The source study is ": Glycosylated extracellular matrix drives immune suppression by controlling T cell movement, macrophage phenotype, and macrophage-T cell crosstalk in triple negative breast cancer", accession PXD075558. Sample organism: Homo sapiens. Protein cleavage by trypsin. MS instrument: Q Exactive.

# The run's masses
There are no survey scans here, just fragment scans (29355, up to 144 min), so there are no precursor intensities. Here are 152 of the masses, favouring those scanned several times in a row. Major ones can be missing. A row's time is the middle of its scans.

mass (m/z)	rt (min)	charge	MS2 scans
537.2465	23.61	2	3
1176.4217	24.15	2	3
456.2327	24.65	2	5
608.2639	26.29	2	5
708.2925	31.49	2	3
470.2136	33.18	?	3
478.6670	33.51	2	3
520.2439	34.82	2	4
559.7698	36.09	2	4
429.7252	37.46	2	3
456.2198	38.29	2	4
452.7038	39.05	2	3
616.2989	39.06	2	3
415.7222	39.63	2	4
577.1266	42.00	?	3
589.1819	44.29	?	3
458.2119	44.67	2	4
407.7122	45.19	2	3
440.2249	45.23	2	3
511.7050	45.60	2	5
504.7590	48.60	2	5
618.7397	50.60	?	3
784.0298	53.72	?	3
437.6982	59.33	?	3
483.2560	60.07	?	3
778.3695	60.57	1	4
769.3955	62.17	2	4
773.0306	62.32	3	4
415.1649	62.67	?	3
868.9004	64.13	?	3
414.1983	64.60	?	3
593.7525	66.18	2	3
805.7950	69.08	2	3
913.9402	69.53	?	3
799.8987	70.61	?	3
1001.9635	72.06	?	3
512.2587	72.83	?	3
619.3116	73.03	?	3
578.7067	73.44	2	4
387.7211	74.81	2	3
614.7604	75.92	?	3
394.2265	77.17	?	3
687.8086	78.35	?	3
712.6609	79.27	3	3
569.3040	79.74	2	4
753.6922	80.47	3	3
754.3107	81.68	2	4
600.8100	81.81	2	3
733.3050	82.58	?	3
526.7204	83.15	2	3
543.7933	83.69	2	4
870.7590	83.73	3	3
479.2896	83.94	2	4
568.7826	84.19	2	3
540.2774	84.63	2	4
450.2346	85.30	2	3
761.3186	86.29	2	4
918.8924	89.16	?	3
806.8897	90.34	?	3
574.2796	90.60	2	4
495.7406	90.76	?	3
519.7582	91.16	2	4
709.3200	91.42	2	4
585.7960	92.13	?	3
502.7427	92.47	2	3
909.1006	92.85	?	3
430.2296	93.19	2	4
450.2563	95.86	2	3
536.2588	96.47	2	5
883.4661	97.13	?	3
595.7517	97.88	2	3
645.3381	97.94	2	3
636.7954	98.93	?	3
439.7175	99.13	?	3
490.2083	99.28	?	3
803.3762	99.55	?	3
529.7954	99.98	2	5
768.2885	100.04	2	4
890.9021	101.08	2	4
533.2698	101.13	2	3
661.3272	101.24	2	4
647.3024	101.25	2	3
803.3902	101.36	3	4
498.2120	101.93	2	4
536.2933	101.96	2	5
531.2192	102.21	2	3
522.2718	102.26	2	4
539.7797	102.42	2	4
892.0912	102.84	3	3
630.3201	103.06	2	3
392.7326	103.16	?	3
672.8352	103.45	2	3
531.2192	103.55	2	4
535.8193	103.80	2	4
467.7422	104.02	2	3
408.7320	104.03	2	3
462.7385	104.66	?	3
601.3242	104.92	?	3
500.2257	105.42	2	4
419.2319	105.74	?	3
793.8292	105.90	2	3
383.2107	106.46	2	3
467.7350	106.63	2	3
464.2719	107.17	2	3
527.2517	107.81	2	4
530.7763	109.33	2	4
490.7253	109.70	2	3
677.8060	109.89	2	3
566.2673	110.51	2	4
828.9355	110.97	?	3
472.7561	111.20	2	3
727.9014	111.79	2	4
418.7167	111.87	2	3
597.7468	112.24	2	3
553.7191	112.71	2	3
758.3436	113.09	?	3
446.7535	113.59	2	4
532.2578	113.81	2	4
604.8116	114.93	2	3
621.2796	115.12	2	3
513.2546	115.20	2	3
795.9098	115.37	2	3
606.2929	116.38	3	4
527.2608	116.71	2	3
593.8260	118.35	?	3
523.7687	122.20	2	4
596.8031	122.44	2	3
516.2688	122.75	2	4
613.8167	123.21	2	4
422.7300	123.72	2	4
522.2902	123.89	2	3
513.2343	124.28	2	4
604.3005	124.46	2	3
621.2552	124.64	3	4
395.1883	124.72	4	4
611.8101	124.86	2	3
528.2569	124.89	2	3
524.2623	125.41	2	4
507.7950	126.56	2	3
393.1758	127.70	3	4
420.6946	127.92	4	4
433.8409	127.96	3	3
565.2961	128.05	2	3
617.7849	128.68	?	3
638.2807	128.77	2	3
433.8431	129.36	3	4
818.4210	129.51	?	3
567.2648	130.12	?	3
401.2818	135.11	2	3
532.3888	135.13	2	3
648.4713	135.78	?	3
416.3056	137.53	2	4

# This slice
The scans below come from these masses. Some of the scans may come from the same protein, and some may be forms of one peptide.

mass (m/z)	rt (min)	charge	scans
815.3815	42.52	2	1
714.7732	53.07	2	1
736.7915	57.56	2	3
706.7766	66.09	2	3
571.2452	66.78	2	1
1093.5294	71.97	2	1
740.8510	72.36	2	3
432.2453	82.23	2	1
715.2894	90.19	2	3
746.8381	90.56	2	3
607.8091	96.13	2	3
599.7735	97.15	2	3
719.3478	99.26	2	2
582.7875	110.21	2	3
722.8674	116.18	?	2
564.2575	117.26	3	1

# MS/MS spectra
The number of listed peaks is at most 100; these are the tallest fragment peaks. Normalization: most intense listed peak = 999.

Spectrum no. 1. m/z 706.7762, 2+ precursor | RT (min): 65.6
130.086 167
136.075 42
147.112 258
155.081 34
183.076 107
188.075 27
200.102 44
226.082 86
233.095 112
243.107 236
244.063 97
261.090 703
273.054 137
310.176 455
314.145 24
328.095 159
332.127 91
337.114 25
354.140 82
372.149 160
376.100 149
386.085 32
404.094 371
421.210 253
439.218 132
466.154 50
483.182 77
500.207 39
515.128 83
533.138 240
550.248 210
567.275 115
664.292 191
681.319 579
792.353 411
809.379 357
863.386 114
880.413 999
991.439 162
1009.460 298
Peaks accounted for: 147.11 is y1 +K | 310.18 is y2 +Y | 439.22 is y3 +E | 567.28 is y4 +Q | 681.32 is y5 +N | 809.38 is y6 +Q | 880.41 is y7 +A | 1009.46 is y8 +E | 273.05 is b2 +C(pyrocam)E | 404.09 is b3 +M | 533.14 is b4 +E | 130.09 is y1-NH3 | 421.21 is y3-H2O | 550.25 is y4-NH3 | 664.29 is y5-NH3 | 792.35 is y6-NH3 | 863.39 is y7-NH3 | 991.44 is y8-H2O | 386.09 is b3-H2O | 515.13 is b4-H2O | 376.10 is a3 | 200.10 is int AQ | 233.10 is int EM-CO | 243.11 is int QN | 261.09 is int EM | 314.15 is int AQN | 332.13 is int MEA | 354.14 is int NQE-H2O | 372.15 is int NQE | 500.21 is int QNQE | 136.08 is imm(Y)
Peptide: C(pyrocam)EMEAQNQEYK - 75%

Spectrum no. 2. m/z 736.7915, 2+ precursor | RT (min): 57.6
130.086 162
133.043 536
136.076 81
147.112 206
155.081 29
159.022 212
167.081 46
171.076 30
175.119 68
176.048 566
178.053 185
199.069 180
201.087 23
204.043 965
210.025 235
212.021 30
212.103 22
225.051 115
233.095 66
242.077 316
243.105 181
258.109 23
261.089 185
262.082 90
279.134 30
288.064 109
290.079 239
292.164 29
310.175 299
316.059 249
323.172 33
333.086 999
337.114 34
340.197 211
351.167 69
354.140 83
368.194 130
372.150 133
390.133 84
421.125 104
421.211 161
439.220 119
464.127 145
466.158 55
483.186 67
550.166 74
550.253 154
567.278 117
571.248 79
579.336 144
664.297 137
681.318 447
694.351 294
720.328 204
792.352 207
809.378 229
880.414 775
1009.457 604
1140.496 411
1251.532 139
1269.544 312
Peaks accounted for: 147.11 is y1 +K | 310.18 is y2 +Y | 439.22 is y3 +E | 567.28 is y4 +Q | 681.32 is y5 +N | 809.38 is y6 +Q | 880.41 is y7 +A | 1009.46 is y8 +E | 1140.50 is y9 +M | 1269.54 is y10 +E | 204.04 is b1 +(carb)-C(cam) | 333.09 is b2 +E | 464.13 is b3 +M | 130.09 is y1-NH3 | 292.16 is y2-H2O | 421.21 is y3-H2O | 550.25 is y4-NH3 | 664.30 is y5-NH3 | 792.35 is y6-NH3 | 1251.53 is y10-H2O | 176.05 is a1 | 201.09 is int EA | 233.10 is int EM-CO | 258.11 is int QE | 261.09 is int EM | 354.14 is int NQE-H2O | 372.15 is int NQE | 390.13 is int EME | 133.04 is imm(C(cam)) | 136.08 is imm(Y)
Peptide: (carb)-C(cam)EMEAQNQEYK - 90%

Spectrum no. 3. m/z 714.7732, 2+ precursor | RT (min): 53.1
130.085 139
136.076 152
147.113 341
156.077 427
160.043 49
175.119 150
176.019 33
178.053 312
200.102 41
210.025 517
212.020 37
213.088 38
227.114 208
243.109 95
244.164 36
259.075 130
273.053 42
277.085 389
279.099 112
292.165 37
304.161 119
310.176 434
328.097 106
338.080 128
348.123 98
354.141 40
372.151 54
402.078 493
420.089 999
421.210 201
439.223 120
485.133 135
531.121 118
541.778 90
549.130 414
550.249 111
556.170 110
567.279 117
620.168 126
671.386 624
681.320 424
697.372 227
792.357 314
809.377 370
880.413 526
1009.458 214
Relative to scan 2, the neutral mass is about 44.04 Da lighter. Shared peaks include scan 2's y1, y2, y3, y4, y5, y6, y7 and y8. Moved by the same mass: that scan's b3 to 420.09.
Peaks accounted for: 147.11 is y1 +K | 310.18 is y2 +Y | 439.22 is y3 +E | 567.28 is y4 +Q | 681.32 is y5 +N | 809.38 is y6 +Q | 880.41 is y7 +A | 1009.46 is y8 +E | 273.05 is b2 +C(pyrocam)E | 420.09 is b3 +M(ox) | 549.13 is b4 +E | 620.17 is b5 +A | 130.09 is y1-NH3 | 292.17 is y2-H2O | 421.21 is y3-H2O | 550.25 is y4-NH3 | 792.36 is y6-NH3 | 402.08 is b3-H2O | 485.13 is b4-CH4SO | 531.12 is b4-H2O | 556.17 is b5-CH4SO | 200.10 is int AQ | 243.11 is int QN | 259.08 is int EM(ox)-H2O | 277.09 is int EM(ox) | 348.12 is int M(ox)EA | 354.14 is int NQE-H2O | 372.15 is int NQE | 136.08 is imm(Y)
Peptide: C(pyrocam)EM(ox)EAQNQEYK - 75%

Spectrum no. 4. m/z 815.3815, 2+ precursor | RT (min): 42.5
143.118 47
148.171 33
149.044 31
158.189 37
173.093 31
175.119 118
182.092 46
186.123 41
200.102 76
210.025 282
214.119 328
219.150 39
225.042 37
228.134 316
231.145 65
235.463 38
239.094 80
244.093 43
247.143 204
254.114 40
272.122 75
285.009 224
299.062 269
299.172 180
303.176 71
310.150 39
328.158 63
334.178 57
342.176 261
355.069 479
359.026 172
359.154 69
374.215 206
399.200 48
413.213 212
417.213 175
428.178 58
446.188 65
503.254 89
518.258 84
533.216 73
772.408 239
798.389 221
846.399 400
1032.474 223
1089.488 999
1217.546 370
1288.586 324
Peaks accounted for: 175.12 is y1 +R | 303.18 is y2 +Q | 374.22 is y3 +A | 503.25 is y4 +E | 846.40 is y7 +SQQ | 1032.47 is y9 +GE | 1089.49 is y10 +G | 1217.55 is y11 +Q | 1288.59 is y12 +A | 214.12 is b2 +(carb)-AV | 342.18 is b3 +Q | 413.21 is b4 +A | 186.12 is a2 | 200.10 is int QA | 228.13 is int VQ | 244.09 is int GGE | 299.17 is int VQA | 328.16 is int QAQ
Peptide: (carb)-AVQAQGGESQQEAQR - 85%

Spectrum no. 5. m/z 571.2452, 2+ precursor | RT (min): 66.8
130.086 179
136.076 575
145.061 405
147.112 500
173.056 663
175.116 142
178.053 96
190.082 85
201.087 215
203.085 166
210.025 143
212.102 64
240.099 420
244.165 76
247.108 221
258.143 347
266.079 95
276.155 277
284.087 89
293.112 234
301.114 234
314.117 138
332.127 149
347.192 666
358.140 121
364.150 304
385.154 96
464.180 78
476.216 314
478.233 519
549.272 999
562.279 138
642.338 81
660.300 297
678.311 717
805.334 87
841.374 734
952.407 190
Peaks accounted for: 147.11 is y1 +K | 276.16 is y2 +E | 347.19 is y3 +A | 478.23 is y4 +M | 549.27 is y5 +A | 678.31 is y6 +E | 841.37 is y7 +Y | 173.06 is b1 +(carb)-E | 301.11 is b2 +Q | 464.18 is b3 +Y | 130.09 is y1-NH3 | 258.14 is y2-H2O | 660.30 is y6-H2O | 952.41 is y8-NH3 | 476.22 is y8-H2O++ | 284.09 is b2-NH3 | 145.06 is a1 | 201.09 is int EA | 203.09 is int AM | 293.11 is int YE | 314.12 is int EAM-H2O | 332.13 is int EAM | 364.15 is int YEA | 136.08 is imm(Y)
Peptide: (carb)-EQYEAMAEK - 90%

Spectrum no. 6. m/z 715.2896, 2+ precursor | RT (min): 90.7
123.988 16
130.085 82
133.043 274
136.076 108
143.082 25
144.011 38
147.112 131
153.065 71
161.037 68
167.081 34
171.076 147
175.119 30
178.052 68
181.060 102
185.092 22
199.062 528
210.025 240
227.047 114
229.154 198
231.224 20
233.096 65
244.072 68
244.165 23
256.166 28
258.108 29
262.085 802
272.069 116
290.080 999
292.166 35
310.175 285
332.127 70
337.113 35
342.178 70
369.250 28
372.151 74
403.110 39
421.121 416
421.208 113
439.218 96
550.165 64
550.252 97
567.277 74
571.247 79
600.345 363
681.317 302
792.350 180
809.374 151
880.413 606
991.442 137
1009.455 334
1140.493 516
Compared with scan 2, the neutral mass is about 43.00 Da lighter. Shared peaks include that scan's y2, y3, y4, y5, y6, y7, y8 and y9. Moved by the same mass: that scan's b2 to 290.08, b3 to 421.12.
Peaks accounted for: 147.11 is y1 +K | 310.18 is y2 +Y | 439.22 is y3 +E | 567.28 is y4 +Q | 681.32 is y5 +N | 809.37 is y6 +Q | 880.41 is y7 +A | 1009.46 is y8 +E | 1140.49 is y9 +M | 290.08 is b2 +C(cam)E | 421.12 is b3 +M | 550.17 is b4 +E | 130.09 is y1-NH3 | 292.17 is y2-H2O | 421.21 is y3-H2O | 550.25 is y4-NH3 | 792.35 is y6-NH3 | 991.44 is y8-H2O | 272.07 is b2-H2O | 403.11 is b3-H2O | 133.04 is a1 | 262.09 is a2 | 258.11 is int QE | 332.13 is int MEA | 372.15 is int NQE | 136.08 is imm(Y)
Peptide: C(cam)EMEAQNQEYK - 99%

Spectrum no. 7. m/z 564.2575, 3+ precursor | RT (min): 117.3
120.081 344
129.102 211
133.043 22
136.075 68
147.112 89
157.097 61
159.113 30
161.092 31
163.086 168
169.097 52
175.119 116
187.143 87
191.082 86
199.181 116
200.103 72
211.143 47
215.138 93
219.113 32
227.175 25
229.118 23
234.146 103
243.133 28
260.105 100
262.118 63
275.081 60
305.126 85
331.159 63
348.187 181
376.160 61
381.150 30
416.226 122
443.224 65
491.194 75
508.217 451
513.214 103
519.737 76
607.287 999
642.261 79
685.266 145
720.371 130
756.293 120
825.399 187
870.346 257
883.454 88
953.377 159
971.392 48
Peaks accounted for: 147.11 is y1 +K | 234.15 is y2 +S | 348.19 is y3 +N | 508.22 is y4 +C(cam) | 607.29 is y5 +V | 720.37 is y6 +I | 191.08 is b1 +(carb)-F | 305.13 is b2 +N | 376.16 is b3 +A | 513.21 is b4 +H | 685.27 is b6 +GD | 756.29 is b7 +A | 870.35 is b8 +N | 971.39 is b9 +T | 129.10 is y1-H2O | 331.16 is y3-NH3 | 491.19 is y4-NH3 | 953.38 is b9-H2O | 163.09 is a1 | 187.14 is int TI-CO | 215.14 is int TI | 260.11 is int VC(cam) | 275.08 is int C(cam)N | 381.15 is int AHGD | 120.08 is imm(F) | 133.04 is imm(C(cam))
Peptide: (carb)-FNAHGDANTIVC(cam)NSK - 85%

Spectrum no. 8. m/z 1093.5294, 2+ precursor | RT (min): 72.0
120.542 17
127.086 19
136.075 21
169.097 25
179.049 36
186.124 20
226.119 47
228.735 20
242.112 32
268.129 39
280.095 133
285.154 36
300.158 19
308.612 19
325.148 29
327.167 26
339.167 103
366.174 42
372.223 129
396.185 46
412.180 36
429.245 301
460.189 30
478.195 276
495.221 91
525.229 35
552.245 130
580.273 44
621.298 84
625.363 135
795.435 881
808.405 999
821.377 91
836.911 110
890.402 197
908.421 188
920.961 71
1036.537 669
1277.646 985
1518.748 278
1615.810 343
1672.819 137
Peaks accounted for: none
Peptide: no reliable match

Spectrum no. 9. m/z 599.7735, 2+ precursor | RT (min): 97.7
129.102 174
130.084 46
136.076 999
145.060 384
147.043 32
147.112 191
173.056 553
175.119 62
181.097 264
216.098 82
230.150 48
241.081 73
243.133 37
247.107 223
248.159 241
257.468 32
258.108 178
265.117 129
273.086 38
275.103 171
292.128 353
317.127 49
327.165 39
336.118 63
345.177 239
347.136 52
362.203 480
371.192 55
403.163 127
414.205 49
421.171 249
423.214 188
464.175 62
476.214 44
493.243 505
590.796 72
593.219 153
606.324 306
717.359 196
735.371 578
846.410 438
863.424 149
Peaks accounted for: 147.11 is y1 +K | 248.16 is y2 +T | 362.20 is y3 +N | 493.24 is y4 +M | 606.32 is y5 +L | 735.37 is y6 +E | 863.42 is y7 +Q | 173.06 is b1 +(carb)-E | 336.12 is b2 +Y | 464.18 is b3 +Q | 593.22 is b4 +E | 129.10 is y1-H2O | 130.08 is y1-NH3 | 230.15 is y2-H2O | 345.18 is y3-NH3 | 476.21 is y4-NH3 | 717.36 is y6-H2O | 846.41 is y7-NH3 | 423.21 is y7-H2O++ | 145.06 is a1 | 216.10 is int NT | 243.13 is int EL | 258.11 is int QE | 292.13 is int YQ | 347.14 is int MNT | 371.19 is int QEL | 403.16 is int YQE-H2O | 421.17 is int YQE | 136.08 is imm(Y)
Peptide: (carb)-EYQELMNTK - 90%

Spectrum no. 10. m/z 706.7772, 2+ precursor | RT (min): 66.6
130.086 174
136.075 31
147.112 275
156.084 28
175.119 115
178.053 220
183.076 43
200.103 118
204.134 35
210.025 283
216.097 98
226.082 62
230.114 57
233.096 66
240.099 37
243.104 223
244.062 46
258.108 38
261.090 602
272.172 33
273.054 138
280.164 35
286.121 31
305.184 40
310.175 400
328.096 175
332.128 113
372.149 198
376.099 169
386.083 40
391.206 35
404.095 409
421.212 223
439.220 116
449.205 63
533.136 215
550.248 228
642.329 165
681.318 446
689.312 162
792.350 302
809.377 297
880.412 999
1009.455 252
Compared with scan 6, this peptide measures about 17.02 Da lighter. Recurring here: that scan's y1, y2, y3, y5, y6, y7 and y8. Shifted by that mass: that scan's b2 to 273.05, b3 to 404.10, b4 to 533.14.
Peaks accounted for: 147.11 is y1 +K | 310.18 is y2 +Y | 439.22 is y3 +E | 681.32 is y5 +NQ | 809.38 is y6 +Q | 880.41 is y7 +A | 1009.46 is y8 +E | 273.05 is b2 +C(pyrocam)E | 404.10 is b3 +M | 533.14 is b4 +E | 130.09 is y1-NH3 | 421.21 is y3-H2O | 550.25 is y4-NH3 | 792.35 is y6-NH3 | 386.08 is b3-H2O | 376.10 is a3 | 200.10 is int AQ | 230.11 is int QE-CO | 233.10 is int EM-CO | 240.10 is int QE-H2O | 258.11 is int QE | 261.09 is int EM | 332.13 is int MEA | 372.15 is int NQE | 136.08 is imm(Y)
Peptide: C(pyrocam)EMEAQNQEYK - 75%

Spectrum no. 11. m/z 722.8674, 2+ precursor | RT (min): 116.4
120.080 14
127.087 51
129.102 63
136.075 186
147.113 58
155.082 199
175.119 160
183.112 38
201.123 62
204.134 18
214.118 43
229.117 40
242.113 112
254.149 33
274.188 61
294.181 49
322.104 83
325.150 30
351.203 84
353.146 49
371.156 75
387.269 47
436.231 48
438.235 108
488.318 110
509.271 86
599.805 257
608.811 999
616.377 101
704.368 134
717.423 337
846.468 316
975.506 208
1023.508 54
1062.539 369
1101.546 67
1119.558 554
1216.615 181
Peaks accounted for: 175.12 is y1 +R | 274.19 is y2 +V | 387.27 is y3 +L | 488.32 is y4 +T | 616.38 is y5 +Q | 717.42 is y6 +T | 846.47 is y7 +E | 975.51 is y8 +E | 1062.54 is y9 +S | 1119.56 is y10 +G | 1216.62 is y11 +P | 608.81 is y11++ | 229.12 is b2 +LD | 1101.55 is y10-H2O | 599.81 is y11-H2O++ | 201.12 is a2 | 127.09 is int PG-CO | 155.08 is int PG | 242.11 is int PGS | 371.16 is int PGSE
Peptide: LDPGSEETQTLVR - 99%

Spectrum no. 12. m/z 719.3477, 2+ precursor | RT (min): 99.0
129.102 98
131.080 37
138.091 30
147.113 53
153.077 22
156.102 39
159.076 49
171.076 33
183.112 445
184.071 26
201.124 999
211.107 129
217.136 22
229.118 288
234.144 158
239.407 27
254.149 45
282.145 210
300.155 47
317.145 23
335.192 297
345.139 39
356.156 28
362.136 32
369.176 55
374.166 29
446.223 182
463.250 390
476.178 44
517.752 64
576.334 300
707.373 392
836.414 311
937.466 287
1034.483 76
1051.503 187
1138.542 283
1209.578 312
Peaks accounted for: 147.11 is y1 +K | 234.14 is y2 +S | 335.19 is y3 +T | 463.25 is y4 +Q | 576.33 is y5 +I | 707.37 is y6 +M | 836.41 is y7 +E | 937.47 is y8 +T | 1051.50 is y9 +N | 1138.54 is y10 +S | 1209.58 is y11 +A | 229.12 is b2 +EV | 300.16 is b3 +A | 129.10 is y1-H2O | 446.22 is y4-NH3 | 1034.48 is y9-NH3 | 211.11 is b2-H2O | 282.15 is b3-H2O | 369.18 is b4-H2O | 201.12 is a2 | 131.08 is int AS-CO | 159.08 is int AS | 317.15 is int QTS | 345.14 is int NTE | 362.14 is int TEM | 374.17 is int ASNT | 476.18 is int NTEM
Peptide: EVASNTEMIQTSK - 99%

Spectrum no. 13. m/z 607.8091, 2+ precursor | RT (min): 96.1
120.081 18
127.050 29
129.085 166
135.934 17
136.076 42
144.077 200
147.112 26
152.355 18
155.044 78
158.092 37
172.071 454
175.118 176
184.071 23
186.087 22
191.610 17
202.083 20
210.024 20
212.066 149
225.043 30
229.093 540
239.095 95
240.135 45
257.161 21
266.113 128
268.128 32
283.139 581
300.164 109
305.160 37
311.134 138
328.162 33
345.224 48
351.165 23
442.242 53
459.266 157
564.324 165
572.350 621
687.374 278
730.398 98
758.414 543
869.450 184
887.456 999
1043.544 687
Peaks accounted for: 175.12 is y1 +R | 345.22 is y3 +GL | 459.27 is y4 +N | 572.35 is y5 +I | 687.37 is y6 +D | 758.41 is y7 +A | 887.46 is y8 +E | 1043.54 is y10 +GV | 172.07 is b1 +(carb)-Q | 229.09 is b2 +G | 328.16 is b3 +V | 158.09 is y1-NH3 | 442.24 is y4-NH3 | 869.45 is y8-H2O | 212.07 is b2-NH3 | 311.13 is b3-NH3 | 144.08 is a1 | 300.16 is a3
Peptide: (carb)-QGVEADINGLR - 80%

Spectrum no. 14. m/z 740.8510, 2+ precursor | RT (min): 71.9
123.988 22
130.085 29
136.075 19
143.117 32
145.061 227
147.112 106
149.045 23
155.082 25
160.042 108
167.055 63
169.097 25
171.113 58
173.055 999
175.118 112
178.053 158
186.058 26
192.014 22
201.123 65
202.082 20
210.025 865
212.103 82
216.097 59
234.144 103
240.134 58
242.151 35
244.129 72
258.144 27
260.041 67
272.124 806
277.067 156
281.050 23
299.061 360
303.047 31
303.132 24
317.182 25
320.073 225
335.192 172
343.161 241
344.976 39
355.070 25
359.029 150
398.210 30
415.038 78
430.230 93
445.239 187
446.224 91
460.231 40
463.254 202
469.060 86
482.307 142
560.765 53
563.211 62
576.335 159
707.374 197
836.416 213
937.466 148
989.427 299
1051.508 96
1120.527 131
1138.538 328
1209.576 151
Relative to scan 12, this peptide measures about 43.01 Da heavier. Recurring here: scan 12's y4, y5, y6, y7, y8, y9, y10 and y11. Shifted by that mass: scan 12's b2 to 272.12, b3 to 343.16.
Peaks accounted for: 147.11 is y1 +K | 234.14 is y2 +S | 335.19 is y3 +T | 463.25 is y4 +Q | 576.34 is y5 +I | 707.37 is y6 +M | 836.42 is y7 +E | 937.47 is y8 +T | 1051.51 is y9 +N | 1138.54 is y10 +S | 1209.58 is y11 +A | 173.06 is b1 +(carb)-E | 272.12 is b2 +V | 343.16 is b3 +A | 130.09 is y1-NH3 | 317.18 is y3-H2O | 445.24 is y4-H2O | 446.22 is y4-NH3 | 460.23 is y8-H2O++ | 1120.53 is y10-H2O | 560.77 is y10-H2O++ | 145.06 is a1 | 244.13 is a2 | 143.12 is int VA-CO | 171.11 is int VA | 202.08 is int SN | 216.10 is int NT | 240.13 is int VAS-H2O | 242.15 is int IQ | 258.14 is int VAS | 430.23 is int IQTS
Peptide: (carb)-EVASNTEMIQTSK - 90%

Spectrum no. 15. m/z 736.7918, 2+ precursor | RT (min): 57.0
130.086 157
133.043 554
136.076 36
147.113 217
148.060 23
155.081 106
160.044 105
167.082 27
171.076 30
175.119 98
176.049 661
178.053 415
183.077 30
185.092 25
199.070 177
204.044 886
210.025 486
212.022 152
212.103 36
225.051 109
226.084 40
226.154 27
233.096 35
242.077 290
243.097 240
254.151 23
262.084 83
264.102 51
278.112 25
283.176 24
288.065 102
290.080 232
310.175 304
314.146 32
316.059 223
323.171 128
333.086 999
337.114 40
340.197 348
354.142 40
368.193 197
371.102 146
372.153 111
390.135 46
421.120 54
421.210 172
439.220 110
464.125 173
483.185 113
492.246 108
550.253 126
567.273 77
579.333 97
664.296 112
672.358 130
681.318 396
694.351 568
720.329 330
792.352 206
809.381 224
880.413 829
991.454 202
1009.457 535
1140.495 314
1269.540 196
The same precursor as scan 2. Recurring here: scan 2's y3, y4, y5, y6, y7, y8, y9 and y10.
Peaks accounted for: 147.11 is y1 +K | 310.18 is y2 +Y | 439.22 is y3 +E | 567.27 is y4 +Q | 681.32 is y5 +N | 809.38 is y6 +Q | 880.41 is y7 +A | 1009.46 is y8 +E | 1140.50 is y9 +M | 1269.54 is y10 +E | 204.04 is b1 +(carb)-C(cam) | 333.09 is b2 +E | 464.13 is b3 +M | 130.09 is y1-NH3 | 421.21 is y3-H2O | 550.25 is y4-NH3 | 664.30 is y5-NH3 | 792.35 is y6-NH3 | 991.45 is y8-H2O | 176.05 is a1 | 314.15 is int AQN | 354.14 is int NQE-H2O | 372.15 is int NQE | 390.14 is int EME | 133.04 is imm(C(cam)) | 136.08 is imm(Y)
Peptide: (carb)-C(cam)EMEAQNQEYK - 90%

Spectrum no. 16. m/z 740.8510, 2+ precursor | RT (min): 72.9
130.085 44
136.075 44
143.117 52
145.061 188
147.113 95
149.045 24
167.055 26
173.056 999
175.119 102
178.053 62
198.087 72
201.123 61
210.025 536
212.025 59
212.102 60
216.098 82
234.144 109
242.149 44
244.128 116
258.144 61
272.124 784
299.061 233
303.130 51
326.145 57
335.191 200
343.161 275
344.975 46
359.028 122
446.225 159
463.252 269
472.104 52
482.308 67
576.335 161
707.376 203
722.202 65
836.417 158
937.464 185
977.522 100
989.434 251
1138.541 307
Same precursor as scan 14. Shared peaks include that scan's y2, y3, y4, y5, y6, y7, y8 and y10.
Peaks accounted for: 147.11 is y1 +K | 234.14 is y2 +S | 335.19 is y3 +T | 463.25 is y4 +Q | 576.34 is y5 +I | 707.38 is y6 +M | 836.42 is y7 +E | 937.46 is y8 +T | 1138.54 is y10 +SN | 173.06 is b1 +(carb)-E | 272.12 is b2 +V | 343.16 is b3 +A | 130.09 is y1-NH3 | 446.23 is y4-NH3 | 145.06 is a1 | 244.13 is a2 | 198.09 is int NT-H2O | 216.10 is int NT | 242.15 is int IQ | 258.14 is int VAS | 303.13 is int SNT
Peptide: (carb)-EVASNTEMIQTSK - 90%

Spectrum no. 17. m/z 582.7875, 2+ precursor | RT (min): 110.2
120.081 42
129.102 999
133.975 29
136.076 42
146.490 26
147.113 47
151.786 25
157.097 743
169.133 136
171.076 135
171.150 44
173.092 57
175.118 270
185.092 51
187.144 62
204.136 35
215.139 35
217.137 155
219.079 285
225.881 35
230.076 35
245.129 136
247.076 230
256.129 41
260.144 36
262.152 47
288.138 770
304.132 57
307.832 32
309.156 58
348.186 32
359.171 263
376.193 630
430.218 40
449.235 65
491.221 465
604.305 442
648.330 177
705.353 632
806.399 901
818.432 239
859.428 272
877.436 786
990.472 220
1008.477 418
Peaks accounted for: 175.12 is y1 +R | 262.15 is y2 +S | 376.19 is y3 +N | 491.22 is y4 +D | 604.31 is y5 +I | 705.35 is y6 +T | 806.40 is y7 +T | 877.44 is y8 +A | 1008.48 is y9 +M | 157.10 is b1 +(carb)-I | 288.14 is b2 +M | 359.17 is b3 +A | 859.43 is y8-H2O | 430.22 is y8-H2O++ | 129.10 is a1 | 260.14 is a2 | 173.09 is int AT | 187.14 is int TI-CO | 215.14 is int TI | 230.08 is int DN | 304.13 is int MAT
Peptide: (carb)-IMATTIDNSR - 85%

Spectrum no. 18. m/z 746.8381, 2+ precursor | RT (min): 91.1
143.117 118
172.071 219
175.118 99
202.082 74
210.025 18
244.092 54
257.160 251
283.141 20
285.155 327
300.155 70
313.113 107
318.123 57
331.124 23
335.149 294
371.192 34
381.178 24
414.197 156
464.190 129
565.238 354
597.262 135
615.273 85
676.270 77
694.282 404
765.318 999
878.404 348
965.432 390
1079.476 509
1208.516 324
Peaks accounted for: 175.12 is y1 +R | 335.15 is y2 +C(cam) | 464.19 is y3 +E | 565.24 is y4 +T | 694.28 is y5 +E | 765.32 is y6 +A | 878.40 is y7 +L | 965.43 is y8 +S | 1079.48 is y9 +N | 1208.52 is y10 +E | 172.07 is b2 +(carb)-AG | 285.16 is b3 +L | 414.20 is b4 +E | 615.27 is b6 +NS | 318.12 is y2-NH3 | 676.27 is y5-H2O | 597.26 is b6-H2O | 257.16 is a3 | 202.08 is int NS | 244.09 is int EN | 300.16 is int GLE | 313.11 is int ENS-H2O | 331.12 is int ENS
Peptide: (carb)-AGLENSLAETEC(cam)R - 90%

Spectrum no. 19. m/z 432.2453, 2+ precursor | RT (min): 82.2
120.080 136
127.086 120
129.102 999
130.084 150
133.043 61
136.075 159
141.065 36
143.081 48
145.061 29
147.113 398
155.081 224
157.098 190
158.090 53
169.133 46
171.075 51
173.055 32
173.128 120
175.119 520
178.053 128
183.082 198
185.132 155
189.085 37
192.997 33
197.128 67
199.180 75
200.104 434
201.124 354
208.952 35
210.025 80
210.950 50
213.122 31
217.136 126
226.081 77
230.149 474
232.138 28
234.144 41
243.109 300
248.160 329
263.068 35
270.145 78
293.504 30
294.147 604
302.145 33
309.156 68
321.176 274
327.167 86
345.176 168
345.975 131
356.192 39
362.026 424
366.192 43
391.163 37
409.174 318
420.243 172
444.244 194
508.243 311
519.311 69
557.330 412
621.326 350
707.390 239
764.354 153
Peaks accounted for: 147.11 is y1 +K | 234.14 is y2 +S | 321.18 is y3 +S | 420.24 is y4 +V | 519.31 is y5 +V | 707.39 is y7 +ST | 157.10 is b1 +(carb)-I | 345.18 is b3 +ST | 444.24 is b4 +V | 130.08 is y1-NH3 | 327.17 is b3-H2O | 129.10 is a1
Peptide: (carb)-ISTVVSSK - 90%

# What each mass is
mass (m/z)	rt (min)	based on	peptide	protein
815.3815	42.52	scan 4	(carb)-AVQAQGGESQQEAQR	NUMA1
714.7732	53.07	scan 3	C(pyrocam)EM(ox)EAQNQEYK (uncertain)	KRT15 (or a close relative), a contaminant, if the peptide is right
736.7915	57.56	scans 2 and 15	(carb)-C(cam)EMEAQNQEYK	KRT15 (or a close relative), a contaminant
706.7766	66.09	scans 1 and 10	C(pyrocam)EMEAQNQEYK (uncertain)	KRT15 (or a close relative), a contaminant, if the peptide is right
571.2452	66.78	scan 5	(carb)-EQYEAMAEK	KRT15 (or a close relative), a contaminant
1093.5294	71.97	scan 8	not assigned	-
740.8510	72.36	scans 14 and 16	(carb)-EVASNTEMIQTSK	KRT15 (or a close relative), a contaminant
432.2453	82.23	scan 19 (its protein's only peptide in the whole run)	(carb)-ISTVVSSK	SRP14 (rests on one peptide)
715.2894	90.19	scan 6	C(cam)EMEAQNQEYK	KRT15 (or a close relative), a contaminant
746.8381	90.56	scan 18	(carb)-AGLENSLAETEC(cam)R	KRT15 (or a close relative), a contaminant
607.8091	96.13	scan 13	(carb)-QGVEADINGLR (uncertain)	KRT15 (or a close relative), a contaminant, if the peptide is right
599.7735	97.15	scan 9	(carb)-EYQELMNTK	KRT5 (or a close relative), a contaminant
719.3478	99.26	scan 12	EVASNTEMIQTSK	KRT15 (or a close relative), a contaminant
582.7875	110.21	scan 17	(carb)-IMATTIDNSR	KRT15 (or a close relative), a contaminant
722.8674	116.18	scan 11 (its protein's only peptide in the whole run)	LDPGSEETQTLVR	EEF1G (rests on one peptide)
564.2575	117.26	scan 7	(carb)-FNAHGDANTIVC(cam)NSK	LGALS1

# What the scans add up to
- Scans 2, 5, 6, 12, 14, 15, 16, 17 and 18: 5 peptides of Keratin, type I cytoskeletal 15 (KRT15, P19012), a common contaminant. These scans cover residues 167-176, 280-288, 307-319, 344-356 and 380-390 of its 456 residues. Scans 1, 3, 10 and 13 may belong here too.